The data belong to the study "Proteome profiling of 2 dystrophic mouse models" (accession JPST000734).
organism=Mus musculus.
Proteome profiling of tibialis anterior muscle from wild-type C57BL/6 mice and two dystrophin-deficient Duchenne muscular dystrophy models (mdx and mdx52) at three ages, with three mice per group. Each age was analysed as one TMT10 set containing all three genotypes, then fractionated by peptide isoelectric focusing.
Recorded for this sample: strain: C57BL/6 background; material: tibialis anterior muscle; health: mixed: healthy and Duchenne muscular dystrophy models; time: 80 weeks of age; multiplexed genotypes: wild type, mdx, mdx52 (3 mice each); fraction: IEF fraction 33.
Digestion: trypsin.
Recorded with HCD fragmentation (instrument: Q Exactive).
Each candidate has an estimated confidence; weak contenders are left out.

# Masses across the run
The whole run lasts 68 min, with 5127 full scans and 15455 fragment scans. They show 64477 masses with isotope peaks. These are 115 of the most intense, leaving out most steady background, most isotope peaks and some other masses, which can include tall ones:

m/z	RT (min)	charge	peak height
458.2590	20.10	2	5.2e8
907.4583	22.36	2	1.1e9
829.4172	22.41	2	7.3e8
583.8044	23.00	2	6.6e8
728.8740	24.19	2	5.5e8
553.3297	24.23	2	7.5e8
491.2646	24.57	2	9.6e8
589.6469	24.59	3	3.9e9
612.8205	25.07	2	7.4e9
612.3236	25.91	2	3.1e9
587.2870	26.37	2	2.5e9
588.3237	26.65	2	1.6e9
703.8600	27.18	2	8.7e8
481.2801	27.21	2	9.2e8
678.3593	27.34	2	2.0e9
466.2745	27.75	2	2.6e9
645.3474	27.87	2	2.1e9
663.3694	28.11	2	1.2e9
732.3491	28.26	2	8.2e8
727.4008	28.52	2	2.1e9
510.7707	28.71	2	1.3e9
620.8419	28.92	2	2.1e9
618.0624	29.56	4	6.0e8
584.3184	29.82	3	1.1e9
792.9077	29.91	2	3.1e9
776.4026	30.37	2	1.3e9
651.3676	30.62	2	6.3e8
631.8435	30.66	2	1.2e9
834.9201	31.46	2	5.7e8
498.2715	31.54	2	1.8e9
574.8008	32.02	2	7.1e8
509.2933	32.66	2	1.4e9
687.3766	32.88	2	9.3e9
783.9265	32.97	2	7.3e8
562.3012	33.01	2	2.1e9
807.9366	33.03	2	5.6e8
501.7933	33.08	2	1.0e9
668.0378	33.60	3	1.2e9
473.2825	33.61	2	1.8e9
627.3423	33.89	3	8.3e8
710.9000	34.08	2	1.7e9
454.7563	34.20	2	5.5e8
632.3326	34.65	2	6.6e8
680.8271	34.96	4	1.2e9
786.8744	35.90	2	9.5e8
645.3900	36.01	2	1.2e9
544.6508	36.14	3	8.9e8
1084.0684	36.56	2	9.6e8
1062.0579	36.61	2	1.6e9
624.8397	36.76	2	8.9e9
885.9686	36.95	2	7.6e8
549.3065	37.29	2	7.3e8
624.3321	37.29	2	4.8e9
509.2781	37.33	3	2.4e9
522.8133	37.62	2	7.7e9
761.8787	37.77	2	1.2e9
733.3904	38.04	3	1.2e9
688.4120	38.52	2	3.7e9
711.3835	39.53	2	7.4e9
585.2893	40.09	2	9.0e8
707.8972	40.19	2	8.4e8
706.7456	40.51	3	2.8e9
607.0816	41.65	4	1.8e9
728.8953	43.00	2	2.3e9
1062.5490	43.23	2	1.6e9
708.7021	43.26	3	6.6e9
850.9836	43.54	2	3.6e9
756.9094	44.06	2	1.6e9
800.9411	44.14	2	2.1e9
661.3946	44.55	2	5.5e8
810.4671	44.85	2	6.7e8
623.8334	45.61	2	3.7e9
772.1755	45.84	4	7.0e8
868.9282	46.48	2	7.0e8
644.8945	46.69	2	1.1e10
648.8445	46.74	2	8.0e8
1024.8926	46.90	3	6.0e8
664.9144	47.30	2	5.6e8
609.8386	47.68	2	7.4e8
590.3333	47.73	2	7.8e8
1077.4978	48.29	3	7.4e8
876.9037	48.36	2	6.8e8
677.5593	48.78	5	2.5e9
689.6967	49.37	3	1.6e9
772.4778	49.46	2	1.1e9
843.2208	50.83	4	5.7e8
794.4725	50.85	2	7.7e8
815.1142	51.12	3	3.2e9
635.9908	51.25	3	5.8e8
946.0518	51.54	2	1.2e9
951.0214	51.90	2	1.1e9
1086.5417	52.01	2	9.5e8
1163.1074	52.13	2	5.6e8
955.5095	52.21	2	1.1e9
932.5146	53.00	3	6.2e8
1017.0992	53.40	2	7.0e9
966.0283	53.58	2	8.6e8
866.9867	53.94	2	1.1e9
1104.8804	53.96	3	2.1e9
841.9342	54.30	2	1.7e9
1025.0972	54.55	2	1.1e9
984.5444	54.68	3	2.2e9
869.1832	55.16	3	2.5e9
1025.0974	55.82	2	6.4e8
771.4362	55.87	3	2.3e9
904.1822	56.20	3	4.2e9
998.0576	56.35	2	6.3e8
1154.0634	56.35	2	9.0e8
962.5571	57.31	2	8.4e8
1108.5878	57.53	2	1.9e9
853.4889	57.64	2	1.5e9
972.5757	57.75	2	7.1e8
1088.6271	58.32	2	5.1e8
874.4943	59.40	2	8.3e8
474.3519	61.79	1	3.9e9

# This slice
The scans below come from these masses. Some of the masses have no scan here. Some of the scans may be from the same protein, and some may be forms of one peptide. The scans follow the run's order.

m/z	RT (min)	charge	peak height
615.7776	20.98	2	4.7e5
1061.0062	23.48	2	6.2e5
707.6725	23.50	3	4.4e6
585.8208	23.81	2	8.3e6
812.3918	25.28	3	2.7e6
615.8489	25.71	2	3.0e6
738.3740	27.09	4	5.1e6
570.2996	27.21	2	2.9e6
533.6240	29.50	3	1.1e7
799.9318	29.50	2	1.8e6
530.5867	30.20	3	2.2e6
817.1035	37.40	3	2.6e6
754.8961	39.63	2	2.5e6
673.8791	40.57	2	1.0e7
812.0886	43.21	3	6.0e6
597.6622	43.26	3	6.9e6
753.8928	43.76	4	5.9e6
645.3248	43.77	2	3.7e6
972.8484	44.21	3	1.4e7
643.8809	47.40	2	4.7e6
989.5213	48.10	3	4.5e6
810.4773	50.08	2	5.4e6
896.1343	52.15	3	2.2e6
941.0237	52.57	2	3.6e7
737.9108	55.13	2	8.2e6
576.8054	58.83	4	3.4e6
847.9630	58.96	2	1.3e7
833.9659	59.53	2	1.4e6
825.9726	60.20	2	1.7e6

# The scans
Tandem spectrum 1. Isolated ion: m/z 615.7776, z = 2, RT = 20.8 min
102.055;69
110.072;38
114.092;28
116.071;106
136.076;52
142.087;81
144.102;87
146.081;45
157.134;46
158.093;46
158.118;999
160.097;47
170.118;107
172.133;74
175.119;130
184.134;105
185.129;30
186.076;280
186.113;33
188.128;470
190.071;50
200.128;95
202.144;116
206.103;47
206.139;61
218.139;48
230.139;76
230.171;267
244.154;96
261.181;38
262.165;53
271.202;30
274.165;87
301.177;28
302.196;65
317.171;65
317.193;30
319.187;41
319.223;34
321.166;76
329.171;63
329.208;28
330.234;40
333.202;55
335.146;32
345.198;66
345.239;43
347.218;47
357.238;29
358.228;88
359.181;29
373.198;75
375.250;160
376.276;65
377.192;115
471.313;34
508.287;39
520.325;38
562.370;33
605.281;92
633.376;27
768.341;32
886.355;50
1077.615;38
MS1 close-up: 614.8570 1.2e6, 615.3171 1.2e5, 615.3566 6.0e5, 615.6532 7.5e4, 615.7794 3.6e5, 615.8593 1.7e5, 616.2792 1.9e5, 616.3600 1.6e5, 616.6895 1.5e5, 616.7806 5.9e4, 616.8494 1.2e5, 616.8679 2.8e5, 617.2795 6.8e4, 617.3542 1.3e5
Proposed sequence: [TMT6plex]-DMEYQC[Carbamidomethyl]R
Estimated probability: 0.90
Fragment ions:
y1 175.119
y2 335.146
y6 886.355
b1 345.198
b3 605.281
b4 768.341
y1-NH3 158.093
immonium E 102.055
immonium Y 136.076
whole tag 230.171

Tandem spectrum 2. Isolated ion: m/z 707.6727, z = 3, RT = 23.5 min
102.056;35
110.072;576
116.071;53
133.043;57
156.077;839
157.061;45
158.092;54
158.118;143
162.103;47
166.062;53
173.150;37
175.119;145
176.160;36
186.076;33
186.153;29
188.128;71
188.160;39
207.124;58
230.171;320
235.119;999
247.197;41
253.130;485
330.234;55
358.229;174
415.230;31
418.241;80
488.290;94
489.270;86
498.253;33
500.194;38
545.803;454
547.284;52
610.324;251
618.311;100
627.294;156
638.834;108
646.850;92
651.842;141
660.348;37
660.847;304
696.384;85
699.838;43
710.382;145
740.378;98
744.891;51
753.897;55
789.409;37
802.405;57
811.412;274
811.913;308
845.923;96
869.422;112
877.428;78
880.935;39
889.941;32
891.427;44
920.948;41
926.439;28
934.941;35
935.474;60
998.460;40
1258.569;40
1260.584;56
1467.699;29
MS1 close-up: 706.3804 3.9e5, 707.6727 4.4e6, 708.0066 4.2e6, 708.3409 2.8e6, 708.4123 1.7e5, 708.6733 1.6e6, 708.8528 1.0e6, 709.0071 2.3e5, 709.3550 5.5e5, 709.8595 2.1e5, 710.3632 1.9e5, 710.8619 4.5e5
Proposed sequence: [TMT6plex]-QMEK[TMT6plex]DETVSDC[Carbamidomethyl]SPH
Estimated probability: 0.99
Fragment ions:
y1 156.077
y2 253.130
y4 500.194
b1 358.229
b2 489.270
b3 618.311
b4++ 488.290
b5++ 545.803
b6++ 610.324
b7++ 660.847
b8++ 710.382
b9++ 753.897
b10++ 811.412
b11++ 891.427
b12++ 934.941
y2-H2O 235.119
b7-H2O++ 651.842
b9-H2O++ 744.891
b10-H2O++ 802.405
a1 330.234
immonium E 102.056
immonium H 110.072
immonium C(cam) 133.043
whole tag 230.171
b10++ iso1 811.913

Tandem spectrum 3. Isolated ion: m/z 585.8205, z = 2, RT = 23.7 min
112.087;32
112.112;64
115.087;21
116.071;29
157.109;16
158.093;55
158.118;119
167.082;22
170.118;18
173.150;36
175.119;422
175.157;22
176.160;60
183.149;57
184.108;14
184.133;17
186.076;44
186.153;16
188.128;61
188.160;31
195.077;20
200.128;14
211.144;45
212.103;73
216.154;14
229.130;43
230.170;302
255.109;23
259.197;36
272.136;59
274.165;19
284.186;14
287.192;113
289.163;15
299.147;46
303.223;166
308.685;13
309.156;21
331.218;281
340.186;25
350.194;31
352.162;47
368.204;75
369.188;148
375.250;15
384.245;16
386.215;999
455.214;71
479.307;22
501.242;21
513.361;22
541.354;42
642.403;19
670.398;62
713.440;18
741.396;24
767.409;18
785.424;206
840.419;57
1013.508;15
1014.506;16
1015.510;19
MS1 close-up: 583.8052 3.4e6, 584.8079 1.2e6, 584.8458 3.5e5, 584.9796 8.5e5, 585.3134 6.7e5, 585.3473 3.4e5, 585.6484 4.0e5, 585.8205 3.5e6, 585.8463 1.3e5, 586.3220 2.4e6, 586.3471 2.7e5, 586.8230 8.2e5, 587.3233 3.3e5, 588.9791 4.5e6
Proposed sequence: [TMT6plex]-TPLEDPNR
Estimated probability: 0.99
Fragment ions:
y1 175.119
y2 289.163
y3 386.215
y4 501.242
y7 840.419
b1 331.218
b3 541.354
b4 670.398
b5 785.424
y1-H2O 157.109
y1-NH3 158.093
y2-NH3 272.136
y3-H2O 368.204
y3-NH3 369.188
b5-H2O 767.409
a1 303.223
a3 513.361
a4 642.403
internal PL-CO 183.149
internal PN-CO 184.108
internal PL 211.144
internal PN 212.103
internal PLE 340.186
internal PLED 455.214
immonium R-NH3 112.087
whole tag 230.170

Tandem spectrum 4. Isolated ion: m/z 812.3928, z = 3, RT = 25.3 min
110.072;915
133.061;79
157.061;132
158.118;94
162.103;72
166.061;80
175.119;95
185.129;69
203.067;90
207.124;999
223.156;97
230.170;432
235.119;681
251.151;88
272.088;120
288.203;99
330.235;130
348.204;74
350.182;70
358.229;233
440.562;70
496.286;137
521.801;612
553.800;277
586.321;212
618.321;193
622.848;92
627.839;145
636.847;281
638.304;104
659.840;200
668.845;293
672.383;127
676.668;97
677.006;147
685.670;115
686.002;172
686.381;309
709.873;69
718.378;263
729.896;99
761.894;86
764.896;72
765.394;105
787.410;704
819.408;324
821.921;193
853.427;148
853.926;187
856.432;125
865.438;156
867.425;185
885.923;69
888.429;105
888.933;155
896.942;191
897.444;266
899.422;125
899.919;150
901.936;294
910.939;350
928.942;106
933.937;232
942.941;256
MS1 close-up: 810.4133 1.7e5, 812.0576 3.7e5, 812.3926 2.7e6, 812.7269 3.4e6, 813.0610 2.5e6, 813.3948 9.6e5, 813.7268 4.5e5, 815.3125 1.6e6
Proposed sequence: [TMT6plex]-QM[Oxidation]EK[TMT6plex]DETVSDC[Carbamidomethyl]SPHIAN
Estimated probability: 0.99
Fragment ions:
y1 133.061
b1 358.229
b4++ 496.286
b5++ 553.800
b6++ 618.321
b7++ 668.845
b8++ 718.378
b9++ 761.894
b10++ 819.408
b11++ 899.422
b12++ 942.941
b7-H2O++ 659.840
b8-NH3++ 709.873
b12-H2O++ 933.937
a1 330.235
internal PHI 348.204
immonium H 110.072
whole tag 230.170
b11++ iso1 899.919

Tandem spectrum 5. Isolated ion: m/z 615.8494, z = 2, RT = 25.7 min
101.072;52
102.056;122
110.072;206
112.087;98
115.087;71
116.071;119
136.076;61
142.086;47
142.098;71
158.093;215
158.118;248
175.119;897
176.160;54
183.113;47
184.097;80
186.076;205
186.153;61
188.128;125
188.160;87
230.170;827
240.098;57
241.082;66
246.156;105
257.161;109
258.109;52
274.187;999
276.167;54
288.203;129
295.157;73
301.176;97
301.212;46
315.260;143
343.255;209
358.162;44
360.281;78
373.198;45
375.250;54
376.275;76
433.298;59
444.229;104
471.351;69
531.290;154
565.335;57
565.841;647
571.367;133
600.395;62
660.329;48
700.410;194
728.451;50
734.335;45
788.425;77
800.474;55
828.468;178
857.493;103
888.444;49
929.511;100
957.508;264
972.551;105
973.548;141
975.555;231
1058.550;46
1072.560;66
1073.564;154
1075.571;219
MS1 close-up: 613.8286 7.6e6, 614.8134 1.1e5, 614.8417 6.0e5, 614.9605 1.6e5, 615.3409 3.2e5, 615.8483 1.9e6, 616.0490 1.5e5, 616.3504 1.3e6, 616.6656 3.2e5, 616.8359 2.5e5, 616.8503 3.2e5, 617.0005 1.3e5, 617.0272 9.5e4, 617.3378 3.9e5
Proposed sequence: [TMT6plex]-LK[Succinyl]EQEVR
Estimated probability: 0.90
Fragment ions:
y1 175.119
y2 274.187
y4 531.290
y5 660.329
y6 888.444
b1 343.255
b2 571.367
b3 700.410
b4 828.468
b5 957.508
y1-NH3 158.093
y2-NH3 257.161
a1 315.260
a4 800.474
a5 929.511
immonium Q 101.072
immonium E 102.056
immonium R-NH3 112.087
whole tag 230.170

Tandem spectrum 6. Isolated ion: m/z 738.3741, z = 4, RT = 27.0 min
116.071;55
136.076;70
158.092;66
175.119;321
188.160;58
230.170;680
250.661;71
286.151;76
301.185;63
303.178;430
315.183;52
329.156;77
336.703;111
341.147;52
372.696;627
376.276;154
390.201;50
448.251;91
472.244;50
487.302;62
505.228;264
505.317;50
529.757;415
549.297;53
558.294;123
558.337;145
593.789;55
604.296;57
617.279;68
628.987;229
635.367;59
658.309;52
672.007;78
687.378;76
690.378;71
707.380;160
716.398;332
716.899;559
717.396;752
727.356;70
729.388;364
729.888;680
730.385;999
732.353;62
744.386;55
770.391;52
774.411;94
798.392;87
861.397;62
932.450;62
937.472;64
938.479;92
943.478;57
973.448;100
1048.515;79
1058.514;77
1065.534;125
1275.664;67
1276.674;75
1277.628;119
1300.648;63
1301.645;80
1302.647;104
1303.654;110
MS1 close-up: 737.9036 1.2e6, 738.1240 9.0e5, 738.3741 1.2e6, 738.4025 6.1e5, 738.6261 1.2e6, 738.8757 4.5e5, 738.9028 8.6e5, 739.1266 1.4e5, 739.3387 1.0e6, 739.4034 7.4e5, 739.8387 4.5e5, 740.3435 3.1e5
Proposed sequence: [TMT6plex]-NREDAAGDQEK[TMT6plex]PDQYSEALAQR with an M+1 precursor
Estimated probability: 0.99
Fragment ions:
y1 175.119
y2 303.178
y4 487.302
y5 558.337
y6 687.378
y7 774.411
y8 937.472
y9 1065.534
b2++ 250.661
b3++ 315.183
b4 744.386
b4++ 372.696
b7 943.478
b7++ 472.244
b8 1058.514
b8++ 529.757
b9++ 593.789
b10++ 658.309
b11+++ 558.294
b13+++ 628.987
y1-NH3 158.092
y2-NH3 286.151
y9-NH3 1048.515
b4-NH3 727.356
b5-NH3 798.392
internal PDQ 341.147
immonium Y 136.076
whole tag 230.170
y8 iso1 938.479

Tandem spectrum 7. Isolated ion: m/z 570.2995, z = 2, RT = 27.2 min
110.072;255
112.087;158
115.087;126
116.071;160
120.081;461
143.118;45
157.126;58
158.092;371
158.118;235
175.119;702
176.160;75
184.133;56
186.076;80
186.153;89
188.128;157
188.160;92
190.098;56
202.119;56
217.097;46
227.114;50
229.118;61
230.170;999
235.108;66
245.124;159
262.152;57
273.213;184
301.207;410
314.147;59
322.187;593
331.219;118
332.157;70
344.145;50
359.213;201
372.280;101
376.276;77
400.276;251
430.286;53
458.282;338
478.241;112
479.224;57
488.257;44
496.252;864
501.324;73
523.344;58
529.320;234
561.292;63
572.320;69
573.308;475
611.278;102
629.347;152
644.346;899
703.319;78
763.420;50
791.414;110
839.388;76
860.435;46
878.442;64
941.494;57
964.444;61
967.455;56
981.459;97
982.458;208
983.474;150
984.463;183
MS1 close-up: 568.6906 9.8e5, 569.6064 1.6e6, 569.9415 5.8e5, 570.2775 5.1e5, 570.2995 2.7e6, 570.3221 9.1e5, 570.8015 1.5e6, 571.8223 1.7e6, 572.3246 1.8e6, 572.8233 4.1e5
Proposed sequence: [TMT6plex]-AVEDFSSR
Estimated probability: 0.99
Fragment ions:
y1 175.119
y2 262.152
y4 496.252
y5 611.278
y7 839.388
b1 301.207
b2 400.276
b3 529.320
b4 644.346
b5 791.414
b6 878.442
y1-NH3 158.092
y2-NH3 245.124
y3-NH3 332.157
y4-H2O 478.241
y4-NH3 479.224
b6-H2O 860.435
a1 273.213
a2 372.280
a3 501.324
a5 763.420
parent-H2O++ 561.292
internal FS-H2O 217.097
internal VE 229.118
internal FS 235.108
internal VED 344.145
immonium R-NH3 112.087
immonium F 120.081
whole tag 230.170

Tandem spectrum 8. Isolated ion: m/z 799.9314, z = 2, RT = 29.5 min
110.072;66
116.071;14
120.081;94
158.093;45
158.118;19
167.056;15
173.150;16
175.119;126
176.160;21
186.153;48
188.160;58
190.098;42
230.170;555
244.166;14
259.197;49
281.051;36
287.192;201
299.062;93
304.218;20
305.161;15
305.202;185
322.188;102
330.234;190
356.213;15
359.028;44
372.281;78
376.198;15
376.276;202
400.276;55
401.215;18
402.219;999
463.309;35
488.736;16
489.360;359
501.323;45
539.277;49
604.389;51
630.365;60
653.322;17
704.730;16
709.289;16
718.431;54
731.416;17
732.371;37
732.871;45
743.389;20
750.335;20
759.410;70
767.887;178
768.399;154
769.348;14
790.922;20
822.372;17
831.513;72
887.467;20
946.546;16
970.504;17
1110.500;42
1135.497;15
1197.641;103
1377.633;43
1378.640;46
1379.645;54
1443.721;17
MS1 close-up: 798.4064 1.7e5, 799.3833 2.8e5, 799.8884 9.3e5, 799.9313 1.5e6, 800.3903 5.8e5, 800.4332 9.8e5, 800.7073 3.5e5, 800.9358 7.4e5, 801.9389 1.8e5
Proposed sequence: [TMT6plex]-GN[Deamidated]HNDLNDLK[TMT6plex]
Estimated probability: 0.99
Fragment ions:
y1 376.276
y2 489.360
y3 604.389
y4 718.431
y5 831.513
y6 946.546
y8 1197.641
b1 287.192
b2 402.219
b3 539.277
b4 653.322
b8 1110.500
b5-H2O 750.335
a1 259.197
parent-H2O++ 790.922
immonium H 110.072
whole tag 230.170

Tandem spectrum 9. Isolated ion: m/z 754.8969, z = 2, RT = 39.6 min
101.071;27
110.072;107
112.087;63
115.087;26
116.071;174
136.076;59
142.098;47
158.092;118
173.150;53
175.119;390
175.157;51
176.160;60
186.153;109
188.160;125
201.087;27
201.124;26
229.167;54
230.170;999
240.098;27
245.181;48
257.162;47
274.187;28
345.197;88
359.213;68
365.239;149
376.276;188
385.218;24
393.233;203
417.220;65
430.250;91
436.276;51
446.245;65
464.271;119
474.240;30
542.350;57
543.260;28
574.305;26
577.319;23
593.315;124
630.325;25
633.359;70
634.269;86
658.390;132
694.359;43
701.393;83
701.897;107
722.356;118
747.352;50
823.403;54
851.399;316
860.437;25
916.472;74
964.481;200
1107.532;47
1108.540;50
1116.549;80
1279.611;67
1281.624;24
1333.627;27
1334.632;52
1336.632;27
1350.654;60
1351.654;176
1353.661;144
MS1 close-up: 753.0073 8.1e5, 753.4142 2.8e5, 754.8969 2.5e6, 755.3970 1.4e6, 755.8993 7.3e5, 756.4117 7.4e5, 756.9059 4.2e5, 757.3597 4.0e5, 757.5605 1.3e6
Proposed sequence: [TMT6plex]-YAEEELE[Methyl]QVR
Estimated probability: 0.90
Fragment ions:
y1 175.119
y2 274.187
y5 658.390
y7 916.472
y9 1116.549
b1 393.233
b2 464.271
b3 593.315
b4 722.356
b5 851.399
b6 964.481
b7 1107.532
y1-NH3 158.092
y2-NH3 257.162
y3-NH3 385.218
a1 365.239
a2 436.276
a4 694.359
a5 823.403
immonium Q 101.071
immonium R-NH3 112.087
immonium Y 136.076
whole tag 230.170
b7 iso1 1108.540

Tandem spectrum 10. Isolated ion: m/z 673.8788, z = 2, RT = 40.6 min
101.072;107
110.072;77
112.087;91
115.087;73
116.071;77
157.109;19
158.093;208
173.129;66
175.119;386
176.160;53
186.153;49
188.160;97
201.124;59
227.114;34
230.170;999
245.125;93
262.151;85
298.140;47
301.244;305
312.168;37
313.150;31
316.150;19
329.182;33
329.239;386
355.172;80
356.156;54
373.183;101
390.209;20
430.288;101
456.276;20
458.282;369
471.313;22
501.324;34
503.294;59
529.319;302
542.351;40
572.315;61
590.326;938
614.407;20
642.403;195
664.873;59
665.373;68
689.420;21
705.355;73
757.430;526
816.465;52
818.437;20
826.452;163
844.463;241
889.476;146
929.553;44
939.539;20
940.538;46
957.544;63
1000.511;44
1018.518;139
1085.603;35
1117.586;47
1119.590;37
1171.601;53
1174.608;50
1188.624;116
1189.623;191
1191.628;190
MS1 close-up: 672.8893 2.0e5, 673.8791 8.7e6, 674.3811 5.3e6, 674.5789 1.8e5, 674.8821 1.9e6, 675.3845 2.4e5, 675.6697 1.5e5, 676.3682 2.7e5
Proposed sequence: [TMT6plex]-VEALDSLQSR
Estimated probability: 0.99
Fragment ions:
y1 175.119
y2 262.151
y3 390.209
y4 503.294
y5 590.326
y6 705.355
y7 818.437
y8 889.476
y9 1018.518
b1 329.239
b2 458.282
b3 529.319
b4 642.403
b5 757.430
b6 844.463
b7 957.544
b8 1085.603
y1-H2O 157.109
y1-NH3 158.093
y2-NH3 245.125
y3-NH3 373.183
y5-H2O 572.315
y9-H2O 1000.511
b6-H2O 826.452
b7-H2O 939.539
a1 301.244
a2 430.288
a3 501.324
a4 614.407
a6 816.465
a7 929.553
parent-H2O++ 664.873
internal SL-CO 173.129
internal SL 201.124
internal LDS-H2O 298.140
internal LDS 316.150
internal SLQ 329.182
immonium Q 101.072
immonium R-NH3 112.087
whole tag 230.170
parent-H2O++ iso1 665.373

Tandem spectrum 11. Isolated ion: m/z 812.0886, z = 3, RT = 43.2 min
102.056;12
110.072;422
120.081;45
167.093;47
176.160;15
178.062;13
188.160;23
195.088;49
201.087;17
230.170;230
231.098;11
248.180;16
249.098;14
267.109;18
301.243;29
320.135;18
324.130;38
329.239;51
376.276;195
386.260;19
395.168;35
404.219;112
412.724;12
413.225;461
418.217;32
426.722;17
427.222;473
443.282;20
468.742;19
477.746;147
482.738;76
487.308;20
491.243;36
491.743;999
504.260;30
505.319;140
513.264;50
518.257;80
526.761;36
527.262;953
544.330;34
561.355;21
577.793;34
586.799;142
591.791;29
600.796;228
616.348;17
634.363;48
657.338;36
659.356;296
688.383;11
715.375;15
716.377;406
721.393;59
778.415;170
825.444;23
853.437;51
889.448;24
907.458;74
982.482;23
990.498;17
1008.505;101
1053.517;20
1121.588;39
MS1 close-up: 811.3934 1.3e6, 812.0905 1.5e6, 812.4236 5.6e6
Proposed sequence: [TMT6plex]-VGGTDGHEAFLLTEGSEEK[TMT6plex]
Estimated probability: 0.99
Fragment ions:
y1 376.276
y2 505.319
y3 634.363
y4 721.393
y5 778.415
y6 907.458
y7 1008.505
y8 1121.588
b1 329.239
b2 386.260
b3 443.282
b4 544.330
b5 659.356
b6 716.377
b7 853.437
b7++ 427.222
b8 982.482
b8++ 491.743
b9 1053.517
b9++ 527.262
b10++ 600.796
b11++ 657.338
y2-H2O 487.308
y3-H2O 616.348
y6-H2O 889.448
y7-H2O 990.498
b7-H2O++ 418.217
b8-H2O++ 482.738
b9-H2O++ 518.257
b10-H2O++ 591.791
a1 301.243
a6 688.383
a7 825.444
internal GH-CO 167.093
internal GH 195.088
internal EA 201.087
internal TE 231.098
internal HE-H2O 249.098
internal HE 267.109
internal GHE 324.130
internal GHEA 395.168
immonium E 102.056
immonium H 110.072
immonium F 120.081
whole tag 230.170

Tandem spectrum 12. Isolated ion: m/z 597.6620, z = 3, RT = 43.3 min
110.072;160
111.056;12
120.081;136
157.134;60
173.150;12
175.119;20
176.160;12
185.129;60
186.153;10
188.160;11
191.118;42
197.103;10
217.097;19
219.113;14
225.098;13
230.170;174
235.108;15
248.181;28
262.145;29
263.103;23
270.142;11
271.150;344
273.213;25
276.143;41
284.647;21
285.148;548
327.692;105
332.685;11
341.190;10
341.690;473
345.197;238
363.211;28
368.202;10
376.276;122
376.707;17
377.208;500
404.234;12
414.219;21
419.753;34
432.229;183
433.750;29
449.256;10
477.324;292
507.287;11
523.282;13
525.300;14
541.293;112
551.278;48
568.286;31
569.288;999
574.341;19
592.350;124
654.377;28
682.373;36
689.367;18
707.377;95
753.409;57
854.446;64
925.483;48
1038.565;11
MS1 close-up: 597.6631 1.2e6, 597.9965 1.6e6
Proposed sequence: [TMT6plex]-N[Deamidated]SHIAIAFDDTK[TMT6plex]
Estimated probability: 0.99
Fragment ions:
y1 376.276
y2 477.324
y3 592.350
y4 707.377
y5 854.446
y6 925.483
y7 1038.565
b1 345.197
b2 432.229
b3 569.288
b3++ 285.148
b4 682.373
b4++ 341.690
b5 753.409
b5++ 377.208
b6++ 433.750
y3-H2O 574.341
y4-H2O 689.367
b2-H2O 414.219
b3-H2O 551.278
b3-H2O++ 276.143
b4-H2O++ 332.685
b5-H2O++ 368.202
a2 404.234
a3 541.293
a4 654.377
internal IA-CO 157.134
internal IA 185.129
internal AF-CO 191.118
internal SH-CO 197.103
internal AF 219.113
internal SH 225.098
internal FD-CO 235.108
internal FD 263.103
immonium H 110.072
immonium F 120.081
whole tag 230.170

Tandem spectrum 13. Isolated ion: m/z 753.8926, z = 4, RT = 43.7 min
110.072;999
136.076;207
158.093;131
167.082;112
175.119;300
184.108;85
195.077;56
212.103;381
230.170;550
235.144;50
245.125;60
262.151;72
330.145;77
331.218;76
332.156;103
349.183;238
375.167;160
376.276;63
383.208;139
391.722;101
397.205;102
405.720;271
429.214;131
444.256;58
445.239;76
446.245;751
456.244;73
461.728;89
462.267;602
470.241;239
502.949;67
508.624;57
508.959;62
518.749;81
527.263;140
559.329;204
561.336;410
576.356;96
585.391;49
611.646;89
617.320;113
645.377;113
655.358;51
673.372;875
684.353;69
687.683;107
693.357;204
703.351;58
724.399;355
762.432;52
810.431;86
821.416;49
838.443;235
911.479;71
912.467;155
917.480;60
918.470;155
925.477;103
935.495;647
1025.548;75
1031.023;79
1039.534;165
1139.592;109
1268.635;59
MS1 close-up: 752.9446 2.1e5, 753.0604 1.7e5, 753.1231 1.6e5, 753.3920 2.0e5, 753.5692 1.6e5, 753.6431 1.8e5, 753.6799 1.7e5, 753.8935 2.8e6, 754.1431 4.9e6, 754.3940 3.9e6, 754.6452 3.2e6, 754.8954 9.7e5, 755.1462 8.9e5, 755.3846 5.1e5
Proposed sequence: [TMT6plex]-TDLNHENLK[TMT6plex]GGDD[Dehydrated]LDPNYVLSSR
Estimated probability: 0.40
Other candidates: [TMT6plex]-TDLNHENLK[TMT6plex]GGD[Dehydrated]DLDPNYVLSSR (confidence 0.40); anything else (confidence 0.20)
Fragment ions, taking the likeliest candidate:
y1 175.119
y2 262.151
y3 349.183
y4 462.267
y5 561.336
y6 724.399
y7 838.443
y8 935.495
b1 331.218
b2 446.245
b3 559.329
b4 673.372
b5 810.431
b5++ 405.720
b6++ 470.241
b7++ 527.263
b9++ 762.432
b9+++ 508.624
b13++ 925.477
b13+++ 617.320
b15++ 1039.534
b15+++ 693.357
y1-NH3 158.093
y2-NH3 245.125
y3-NH3 332.156
y4-H2O 444.256
y4-NH3 445.239
y7-NH3 821.416
y8-H2O 917.480
y8-NH3 918.470
b4-H2O 655.358
b5-NH3++ 397.205
b6-NH3++ 461.728
b7-NH3++ 518.749
b15-NH3++ 1031.023
a4 645.377
internal PN-CO 184.108
internal PN 212.103
internal PNY 375.167
internal NLK[TMT6plex] 585.391
immonium H 110.072
immonium Y 136.076
whole tag 230.170
b9+++ iso1 508.959

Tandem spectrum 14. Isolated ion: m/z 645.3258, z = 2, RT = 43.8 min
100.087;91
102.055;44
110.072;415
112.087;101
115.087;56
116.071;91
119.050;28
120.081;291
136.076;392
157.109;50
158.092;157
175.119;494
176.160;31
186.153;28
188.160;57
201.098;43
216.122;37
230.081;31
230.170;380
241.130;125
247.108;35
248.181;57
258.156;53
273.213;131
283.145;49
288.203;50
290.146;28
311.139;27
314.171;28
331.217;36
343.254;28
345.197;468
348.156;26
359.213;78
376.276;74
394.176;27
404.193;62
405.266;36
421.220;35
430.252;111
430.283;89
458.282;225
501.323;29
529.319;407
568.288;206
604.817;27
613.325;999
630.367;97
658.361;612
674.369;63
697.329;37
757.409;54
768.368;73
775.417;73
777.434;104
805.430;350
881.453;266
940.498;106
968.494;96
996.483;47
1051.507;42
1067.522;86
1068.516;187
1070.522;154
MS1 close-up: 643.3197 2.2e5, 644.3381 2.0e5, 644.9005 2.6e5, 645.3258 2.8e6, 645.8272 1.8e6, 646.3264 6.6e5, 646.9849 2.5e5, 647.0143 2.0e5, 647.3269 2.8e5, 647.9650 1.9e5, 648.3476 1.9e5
Proposed sequence: [TMT6plex]-DLAEFYM[Oxidation]R
Estimated probability: 0.99
Fragment ions:
y1 175.119
b1 345.197
b2 458.282
b3 529.319
b4 658.361
b5 805.430
b6 968.494
y1-H2O 157.109
y1-NH3 158.092
y2-CH4SO 258.156
y3-CH4SO 421.220
y4-CH4SO 568.288
y5-CH4SO 697.329
y6-CH4SO 768.368
y7-CH4SO 881.453
a2 430.283
a3 501.323
a4 630.367
a5 777.434
a6 940.498
parent-CH4SO++ 613.325
internal FY-CO 283.145
internal FY 311.139
internal LAE 314.171
internal AEF 348.156
immonium E 102.055
immonium R-NH3 112.087
immonium F 120.081
immonium Y 136.076
whole tag 230.170

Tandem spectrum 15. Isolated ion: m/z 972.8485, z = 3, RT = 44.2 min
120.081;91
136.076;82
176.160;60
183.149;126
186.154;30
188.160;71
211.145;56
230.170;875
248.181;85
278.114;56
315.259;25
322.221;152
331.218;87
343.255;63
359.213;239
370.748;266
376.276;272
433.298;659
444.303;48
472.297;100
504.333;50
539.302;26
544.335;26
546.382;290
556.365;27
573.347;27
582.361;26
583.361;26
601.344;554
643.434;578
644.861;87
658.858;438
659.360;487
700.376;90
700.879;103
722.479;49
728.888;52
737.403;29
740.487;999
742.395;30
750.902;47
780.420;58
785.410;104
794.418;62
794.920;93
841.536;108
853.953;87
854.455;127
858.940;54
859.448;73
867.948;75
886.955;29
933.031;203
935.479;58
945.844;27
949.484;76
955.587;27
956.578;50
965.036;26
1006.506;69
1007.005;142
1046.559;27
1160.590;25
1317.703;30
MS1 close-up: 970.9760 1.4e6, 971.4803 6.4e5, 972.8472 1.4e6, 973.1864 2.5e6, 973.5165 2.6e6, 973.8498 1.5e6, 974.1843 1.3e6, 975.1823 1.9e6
Proposed sequence: [TMT6plex]-EIEK[TMT6plex]QDDM[Oxidation]TSFYNTPPLGK[TMT6plex]
Estimated probability: 0.99
Fragment ions:
y1 376.276
y2 433.298
y3 546.382
y4 643.434
y4++ 322.221
y5 740.487
y5++ 370.748
y6 841.536
b1 359.213
b2 472.297
b3 601.344
b7++ 658.858
a1 331.218
a2 444.303
a3 573.347
internal PL-CO 183.149
internal PL 211.145
internal YN 278.114
immonium F 120.081
immonium Y 136.076
whole tag 230.170
b7++ iso1 659.360

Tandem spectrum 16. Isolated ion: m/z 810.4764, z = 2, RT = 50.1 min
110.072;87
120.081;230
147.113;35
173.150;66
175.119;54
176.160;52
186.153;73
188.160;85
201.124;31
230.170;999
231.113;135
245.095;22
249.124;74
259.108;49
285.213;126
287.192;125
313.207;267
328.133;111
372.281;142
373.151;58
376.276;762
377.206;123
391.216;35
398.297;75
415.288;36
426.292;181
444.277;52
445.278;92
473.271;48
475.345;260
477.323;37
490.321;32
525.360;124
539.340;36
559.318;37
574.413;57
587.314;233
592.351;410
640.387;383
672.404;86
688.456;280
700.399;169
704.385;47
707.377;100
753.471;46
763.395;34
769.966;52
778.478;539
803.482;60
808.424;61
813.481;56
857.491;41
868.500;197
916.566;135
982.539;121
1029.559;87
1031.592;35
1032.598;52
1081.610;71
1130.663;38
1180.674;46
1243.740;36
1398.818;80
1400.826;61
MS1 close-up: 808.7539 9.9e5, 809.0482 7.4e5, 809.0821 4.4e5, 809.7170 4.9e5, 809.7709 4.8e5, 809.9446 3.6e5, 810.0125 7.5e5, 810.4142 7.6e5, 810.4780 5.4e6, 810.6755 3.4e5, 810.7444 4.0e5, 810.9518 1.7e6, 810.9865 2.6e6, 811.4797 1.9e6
Proposed sequence: [TMT6plex]-M[Oxidation]IVDLDNVVK[TMT6plex]
Estimated probability: 0.99
Fragment ions:
y1 376.276
y2 475.345
y3 574.413
y4 688.456
y5 803.482
y6 916.566
y7 1031.592
y8 1130.663
y9 1243.740
b1 377.206
b4 704.385
b2-CH4SO 426.292
b3-CH4SO 525.360
b4-CH4SO 640.387
b5-CH4SO 753.471
b6-CH4SO 868.500
b7-CH4SO 982.539
b8-CH4SO 1081.610
b9-CH4SO 1180.674
parent-CH4SO++ 778.478
whole tag 230.170

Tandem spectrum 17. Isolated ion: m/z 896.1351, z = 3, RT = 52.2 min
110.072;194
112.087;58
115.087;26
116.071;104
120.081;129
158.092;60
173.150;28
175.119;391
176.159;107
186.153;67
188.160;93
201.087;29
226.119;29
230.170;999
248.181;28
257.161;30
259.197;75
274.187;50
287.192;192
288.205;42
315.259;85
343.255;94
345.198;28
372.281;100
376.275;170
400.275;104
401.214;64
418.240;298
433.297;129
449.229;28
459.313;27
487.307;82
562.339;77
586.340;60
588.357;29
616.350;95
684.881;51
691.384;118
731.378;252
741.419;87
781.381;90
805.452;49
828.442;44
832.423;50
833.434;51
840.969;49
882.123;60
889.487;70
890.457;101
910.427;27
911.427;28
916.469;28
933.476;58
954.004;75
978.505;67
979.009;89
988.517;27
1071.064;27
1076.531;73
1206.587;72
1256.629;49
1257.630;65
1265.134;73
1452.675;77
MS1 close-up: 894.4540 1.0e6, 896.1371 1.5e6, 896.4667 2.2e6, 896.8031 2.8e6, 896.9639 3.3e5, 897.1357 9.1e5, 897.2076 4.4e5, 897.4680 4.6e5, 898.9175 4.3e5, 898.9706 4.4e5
Proposed sequence: [TMT6plex]-GLSEDTTE[Methyl]ETLK[TMT6plex]ESFEGSVR
Estimated probability: 0.85
Other candidates: [TMT6plex]-GLSEDTTEE[Methyl]TLK[TMT6plex]ESFEGSVR (confidence 0.05)
Fragment ions, taking the likeliest candidate:
y1 175.119
y2 274.187
y4 418.240
y7 781.381
y8 910.427
y11++ 741.419
y15++ 978.505
b1 287.192
b2 400.275
b3 487.307
b4 616.350
b5 731.378
b6 832.423
b7 933.476
b8 1076.531
b19++ 1256.629
y1-NH3 158.092
y2-NH3 257.161
y4-NH3 401.214
b14-NH3++ 988.517
a1 259.197
a2 372.281
a3 459.313
a4 588.357
parent-NH3+++ 890.457
immonium R-NH3 112.087
immonium F 120.081
whole tag 230.170
y8 iso1 911.427
y15++ iso1 979.009

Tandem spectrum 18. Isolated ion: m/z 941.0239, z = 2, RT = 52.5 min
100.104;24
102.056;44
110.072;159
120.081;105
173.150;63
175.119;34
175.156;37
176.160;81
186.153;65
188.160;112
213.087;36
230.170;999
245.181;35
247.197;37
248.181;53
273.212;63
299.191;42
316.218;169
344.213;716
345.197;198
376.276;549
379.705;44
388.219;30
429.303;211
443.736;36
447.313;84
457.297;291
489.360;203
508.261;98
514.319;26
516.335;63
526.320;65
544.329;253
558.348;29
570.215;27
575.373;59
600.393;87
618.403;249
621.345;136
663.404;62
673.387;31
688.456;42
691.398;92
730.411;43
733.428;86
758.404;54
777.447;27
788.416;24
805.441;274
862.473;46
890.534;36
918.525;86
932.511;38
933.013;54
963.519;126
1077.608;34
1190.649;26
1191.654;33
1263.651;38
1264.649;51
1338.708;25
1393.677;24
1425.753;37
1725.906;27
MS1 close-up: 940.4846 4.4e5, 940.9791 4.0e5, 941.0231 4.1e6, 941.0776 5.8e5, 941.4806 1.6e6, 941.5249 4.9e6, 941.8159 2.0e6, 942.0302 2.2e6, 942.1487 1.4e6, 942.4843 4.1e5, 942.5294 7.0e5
Proposed sequence: [TMT6plex]-NLSFNITEDELK[TMT6plex]
Estimated probability: 0.99
Fragment ions:
y1 376.276
y2 489.360
y3 618.403
y4 733.428
y5 862.473
y6 963.519
y8 1190.649
b1 344.213
b2 457.297
b3 544.329
b4 691.398
b5 805.441
b6 918.525
b9 1263.651
y3-H2O 600.393
b3-H2O 526.320
b4-H2O 673.387
b5-NH3 788.416
a1 316.218
a2 429.303
a3 516.335
a4 663.404
a5 777.447
a6 890.534
parent-NH3++ 932.511
immonium E 102.056
immonium F 120.081
whole tag 230.170
parent-NH3++ iso1 933.013
y8 iso1 1191.654
b9 iso1 1264.649

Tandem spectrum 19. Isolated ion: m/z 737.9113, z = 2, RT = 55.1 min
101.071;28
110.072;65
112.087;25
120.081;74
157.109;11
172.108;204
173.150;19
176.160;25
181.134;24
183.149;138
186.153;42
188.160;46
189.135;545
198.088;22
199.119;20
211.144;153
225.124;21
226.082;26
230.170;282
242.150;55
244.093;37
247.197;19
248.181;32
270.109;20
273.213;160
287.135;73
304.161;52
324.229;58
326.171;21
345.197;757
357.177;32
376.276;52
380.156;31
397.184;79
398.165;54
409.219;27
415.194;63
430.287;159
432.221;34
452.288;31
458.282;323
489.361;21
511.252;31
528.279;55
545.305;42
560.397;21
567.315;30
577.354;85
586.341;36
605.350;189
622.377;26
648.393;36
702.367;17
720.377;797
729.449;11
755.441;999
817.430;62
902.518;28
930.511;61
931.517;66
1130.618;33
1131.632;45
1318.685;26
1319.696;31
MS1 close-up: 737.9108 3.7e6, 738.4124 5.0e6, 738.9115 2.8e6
Proposed sequence: [TMT6plex]-DLFDPIIQDR[Methyl]
Estimated probability: 0.85
Other candidates: anything else (confidence 0.15)
Fragment ions:
y1 189.135
y2 304.161
y3 432.221
y4 545.305
y6 755.441
y9 1130.618
b1 345.197
b2 458.282
b3 605.350
b4 720.377
b5 817.430
b6 930.511
y1-NH3 172.108
y2-NH3 287.135
y3-NH3 415.194
y4-NH3 528.279
b4-H2O 702.367
a2 430.287
a3 577.354
a6 902.518
internal PI-CO 183.149
internal PI 211.144
internal IQ 242.150
internal QD 244.093
internal PII 324.229
internal DPI 326.171
internal IQD 357.177
internal PIIQ 452.288
internal PIIQD 567.315
immonium Q 101.071
immonium F 120.081
whole tag 230.170
b6 iso1 931.517

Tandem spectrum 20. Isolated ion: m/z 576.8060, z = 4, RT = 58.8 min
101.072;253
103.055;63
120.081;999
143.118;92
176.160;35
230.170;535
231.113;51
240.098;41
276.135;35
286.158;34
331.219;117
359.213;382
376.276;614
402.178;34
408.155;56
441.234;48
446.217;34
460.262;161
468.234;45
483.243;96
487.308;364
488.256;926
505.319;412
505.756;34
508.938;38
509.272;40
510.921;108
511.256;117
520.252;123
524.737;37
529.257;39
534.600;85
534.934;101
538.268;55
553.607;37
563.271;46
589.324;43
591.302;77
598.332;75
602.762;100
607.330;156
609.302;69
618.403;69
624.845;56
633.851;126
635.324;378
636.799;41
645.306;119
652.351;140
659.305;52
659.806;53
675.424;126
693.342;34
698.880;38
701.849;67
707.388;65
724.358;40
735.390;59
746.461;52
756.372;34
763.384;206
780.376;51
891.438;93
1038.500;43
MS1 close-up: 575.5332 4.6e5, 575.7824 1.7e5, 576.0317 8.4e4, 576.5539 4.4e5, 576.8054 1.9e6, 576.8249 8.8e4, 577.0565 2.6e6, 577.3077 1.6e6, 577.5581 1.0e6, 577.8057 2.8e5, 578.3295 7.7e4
Proposed sequence: unidentified

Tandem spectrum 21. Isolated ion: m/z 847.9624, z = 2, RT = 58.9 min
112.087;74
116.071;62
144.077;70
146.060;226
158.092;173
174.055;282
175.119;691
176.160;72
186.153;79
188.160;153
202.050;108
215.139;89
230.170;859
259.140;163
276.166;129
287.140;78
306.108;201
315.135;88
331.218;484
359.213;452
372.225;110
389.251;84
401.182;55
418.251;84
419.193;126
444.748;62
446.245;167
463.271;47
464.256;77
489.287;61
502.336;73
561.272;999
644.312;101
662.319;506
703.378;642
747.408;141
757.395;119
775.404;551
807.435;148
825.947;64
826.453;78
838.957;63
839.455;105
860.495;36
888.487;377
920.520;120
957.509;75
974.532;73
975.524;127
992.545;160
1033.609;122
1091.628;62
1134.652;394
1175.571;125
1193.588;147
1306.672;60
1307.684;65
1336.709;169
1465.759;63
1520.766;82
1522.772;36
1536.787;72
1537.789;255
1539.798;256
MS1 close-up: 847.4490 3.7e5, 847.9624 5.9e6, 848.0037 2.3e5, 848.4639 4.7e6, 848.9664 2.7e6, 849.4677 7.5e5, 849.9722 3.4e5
Proposed sequence: [TMT6plex]-ESDTLLSW[Dioxidation]ILTR
Estimated probability: 0.90
Fragment ions:
y1 175.119
y2 276.166
y3 389.251
y4 502.336
y6 807.435
y7 920.520
y8 1033.609
y9 1134.652
y11 1336.709
b1 359.213
b2 446.245
b3 561.272
b4 662.319
b5 775.404
b6 888.487
b7 975.524
b8 1193.588
b9 1306.672
y1-NH3 158.092
y2-NH3 259.140
y3-NH3 372.225
y5-NH3 703.378
b4-H2O 644.312
b5-H2O 757.395
b7-H2O 957.509
b8-H2O 1175.571
a1 331.218
a2 418.251
a5 747.408
a6 860.495
parent-H2O++ 838.957
parent-NH3++ 839.455
internal TL 215.139
internal SW[Dioxidation] 306.108
internal LSW[Dioxidation]-H2O 401.182
internal LSW[Dioxidation] 419.193
immonium R-NH3 112.087
whole tag 230.170
b9 iso1 1307.684

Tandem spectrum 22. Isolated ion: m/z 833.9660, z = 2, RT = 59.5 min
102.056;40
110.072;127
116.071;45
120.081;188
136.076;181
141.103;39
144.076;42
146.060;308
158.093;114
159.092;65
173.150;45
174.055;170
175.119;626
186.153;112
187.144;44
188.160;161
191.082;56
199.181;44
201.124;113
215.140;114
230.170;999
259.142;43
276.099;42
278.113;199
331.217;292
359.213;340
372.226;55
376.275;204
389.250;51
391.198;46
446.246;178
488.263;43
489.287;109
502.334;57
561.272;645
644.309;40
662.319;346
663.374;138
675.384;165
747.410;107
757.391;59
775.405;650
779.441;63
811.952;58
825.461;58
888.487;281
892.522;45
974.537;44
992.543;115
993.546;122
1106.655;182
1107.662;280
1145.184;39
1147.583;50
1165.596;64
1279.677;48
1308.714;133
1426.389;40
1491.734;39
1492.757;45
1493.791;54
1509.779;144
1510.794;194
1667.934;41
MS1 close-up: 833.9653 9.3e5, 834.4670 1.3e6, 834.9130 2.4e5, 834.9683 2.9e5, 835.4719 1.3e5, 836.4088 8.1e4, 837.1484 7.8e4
Against scan 21, the neutral mass is about 27.99 Da lighter. Recurring here: that scan's b2, b3, b4, b5, b6, y1, y3 and y4. Moved by the same mass: that scan's b8 to 1165.596, y6 to 779.441, y7 to 892.522, y9 to 1106.655, y11 to 1308.714.
Proposed sequence: [TMT6plex]-ESDTLLSW[Trp->Kynurenin]ILTR
Estimated probability: 0.90
Fragment ions:
y1 175.119
y3 389.250
y4 502.334
y6 779.441
y7 892.522
y9 1106.655
y11 1308.714
b1 359.213
b2 446.246
b3 561.272
b4 662.319
b5 775.405
b6 888.487
b8 1165.596
y1-NH3 158.093
y2-NH3 259.142
y3-NH3 372.226
y5-NH3 675.384
b4-H2O 644.309
b5-H2O 757.391
b8-H2O 1147.583
a1 331.217
a5 747.410
internal TL-CO 187.144
internal LS 201.124
internal TL 215.140
internal SW[Trp->Kynurenin] 278.113
internal LSW[Trp->Kynurenin] 391.198
immonium E 102.056
immonium W 159.092
whole tag 230.170

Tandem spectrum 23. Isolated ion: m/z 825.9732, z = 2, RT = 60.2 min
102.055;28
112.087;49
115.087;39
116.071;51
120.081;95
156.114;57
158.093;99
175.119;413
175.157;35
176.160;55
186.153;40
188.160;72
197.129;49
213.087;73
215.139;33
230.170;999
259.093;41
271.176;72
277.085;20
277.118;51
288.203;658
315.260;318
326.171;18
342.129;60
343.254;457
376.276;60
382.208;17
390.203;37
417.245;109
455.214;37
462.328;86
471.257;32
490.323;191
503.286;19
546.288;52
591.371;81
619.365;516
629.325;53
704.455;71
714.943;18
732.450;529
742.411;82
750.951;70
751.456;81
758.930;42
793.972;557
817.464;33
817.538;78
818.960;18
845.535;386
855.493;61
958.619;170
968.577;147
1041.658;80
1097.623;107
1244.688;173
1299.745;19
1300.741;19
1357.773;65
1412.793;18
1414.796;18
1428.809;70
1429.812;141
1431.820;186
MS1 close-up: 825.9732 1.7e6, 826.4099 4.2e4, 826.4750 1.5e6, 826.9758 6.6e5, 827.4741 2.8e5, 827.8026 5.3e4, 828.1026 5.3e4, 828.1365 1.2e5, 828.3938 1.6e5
Proposed sequence: [TMT6plex]-LFELILM[Oxidation]EEIR
Estimated probability: 0.99
Fragment ions:
y1 175.119
y2 288.203
y3 417.245
y4 546.288
b1 343.254
b2 490.323
b3 619.365
b4 732.450
b5 845.535
b6 958.619
y1-NH3 158.093
y2-NH3 271.176
y5-CH4SO 629.325
y6-CH4SO 742.411
y7-CH4SO 855.493
y8-CH4SO 968.577
y9-CH4SO 1097.623
y10-CH4SO 1244.688
b7-CH4SO 1041.658
b9-CH4SO 1299.745
a1 315.260
a2 462.328
a3 591.371
a4 704.455
a5 817.538
parent-CH4SO++ 793.972
parent-NH3++ 817.464
internal EE 259.093
internal M[Oxidation]E 277.085
internal FE 277.118
internal FEL 390.203
internal FELI 503.286
immonium E 102.055
immonium R-NH3 112.087
immonium F 120.081
whole tag 230.170
b9-CH4SO iso1 1300.741

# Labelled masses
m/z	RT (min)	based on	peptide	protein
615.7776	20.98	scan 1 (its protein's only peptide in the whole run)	[TMT6plex]-DMEYQC[Carbamidomethyl]R	Pecam1 (rests on one peptide)
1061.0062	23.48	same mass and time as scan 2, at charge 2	[TMT6plex]-QMEK[TMT6plex]DETVSDC[Carbamidomethyl]SPH	Capzb
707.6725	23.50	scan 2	[TMT6plex]-QMEK[TMT6plex]DETVSDC[Carbamidomethyl]SPH	Capzb
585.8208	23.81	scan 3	[TMT6plex]-TPLEDPNR	Phkb
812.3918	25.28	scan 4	[TMT6plex]-QM[Oxidation]EK[TMT6plex]DETVSDC[Carbamidomethyl]SPHIAN	Capzb
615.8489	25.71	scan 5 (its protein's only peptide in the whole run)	[TMT6plex]-LK[Succinyl]EQEVR	Ndufb5 (rests on one peptide)
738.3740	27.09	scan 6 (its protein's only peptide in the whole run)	[TMT6plex]-NREDAAGDQEK[TMT6plex]PDQYSEALAQR with an M+1 precursor	Pde4dip (rests on one peptide)
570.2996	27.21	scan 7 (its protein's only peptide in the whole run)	[TMT6plex]-AVEDFSSR	Birc2 (rests on one peptide)
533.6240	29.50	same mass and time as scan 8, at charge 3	[TMT6plex]-GN[Deamidated]HNDLNDLK[TMT6plex]	Lama2
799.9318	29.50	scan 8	[TMT6plex]-GN[Deamidated]HNDLNDLK[TMT6plex]	Lama2
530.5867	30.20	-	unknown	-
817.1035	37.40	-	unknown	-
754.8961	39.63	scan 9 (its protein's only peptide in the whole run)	[TMT6plex]-YAEEELE[Methyl]QVR	Stim1 (rests on one peptide)
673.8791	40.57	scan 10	[TMT6plex]-VEALDSLQSR	Mfn2
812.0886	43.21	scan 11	[TMT6plex]-VGGTDGHEAFLLTEGSEEK[TMT6plex]	Mfn2
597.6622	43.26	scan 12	[TMT6plex]-N[Deamidated]SHIAIAFDDTK[TMT6plex]	Lama2
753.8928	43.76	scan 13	[TMT6plex]-TDLNHENLK[TMT6plex]GGDD[Dehydrated]LDPNYVLSSR (site uncertain)	Ckm
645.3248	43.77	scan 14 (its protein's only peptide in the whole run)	[TMT6plex]-DLAEFYM[Oxidation]R	Trappc10 (rests on one peptide)
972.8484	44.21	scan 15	[TMT6plex]-EIEK[TMT6plex]QDDM[Oxidation]TSFYNTPPLGK[TMT6plex]	Phkb
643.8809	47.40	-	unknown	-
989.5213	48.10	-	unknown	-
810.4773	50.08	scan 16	[TMT6plex]-M[Oxidation]IVDLDNVVK[TMT6plex]	Immt
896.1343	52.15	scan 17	[TMT6plex]-GLSEDTTE[Methyl]ETLK[TMT6plex]ESFEGSVR (site uncertain)	Ncl
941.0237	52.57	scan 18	[TMT6plex]-NLSFNITEDELK[TMT6plex]	Ncl
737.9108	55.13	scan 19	[TMT6plex]-DLFDPIIQDR[Methyl]	Ckm
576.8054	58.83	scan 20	unknown	-
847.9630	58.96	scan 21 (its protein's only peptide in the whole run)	[TMT6plex]-ESDTLLSW[Dioxidation]ILTR	C2cd2 (rests on one peptide)
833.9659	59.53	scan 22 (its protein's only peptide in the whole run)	[TMT6plex]-ESDTLLSW[Trp->Kynurenin]ILTR	C2cd2 (rests on one peptide)
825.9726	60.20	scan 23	[TMT6plex]-LFELILM[Oxidation]EEIR	Akt2 (or a close relative)

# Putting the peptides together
- Scans 2 and 4: 2 peptides of F-actin-capping protein subunit beta (Capzb, P47757). These scans cover residues 196-212 of its 277 residues.
- Scans 3 and 15: 2 peptides of Phosphorylase b kinase regulatory subunit beta (Phkb, Q7TSH2). These scans cover residues 332-339 and 1036-1054 of its 1085 residues.
- Scans 8 and 12: 2 peptides of Laminin subunit alpha-2 (Lama2, Q60675). These scans cover residues 1986-1995 and 2767-2778 of its 3118 residues.
- Scans 10 and 11: 2 peptides of Mitofusin-2 (Mfn2, Q80U63). These scans cover residues 136-154 and 721-730 of its 757 residues.
- Scans 13 and 19: 2 peptides of Creatine kinase M-type (Ckm, P07310). These scans cover residues 87-96 and 108-130 of its 381 residues.
- Scans 17 and 18: 2 peptides of Nucleolin (Ncl, P09405). These scans cover residues 401-412 and 575-594 of its 707 residues.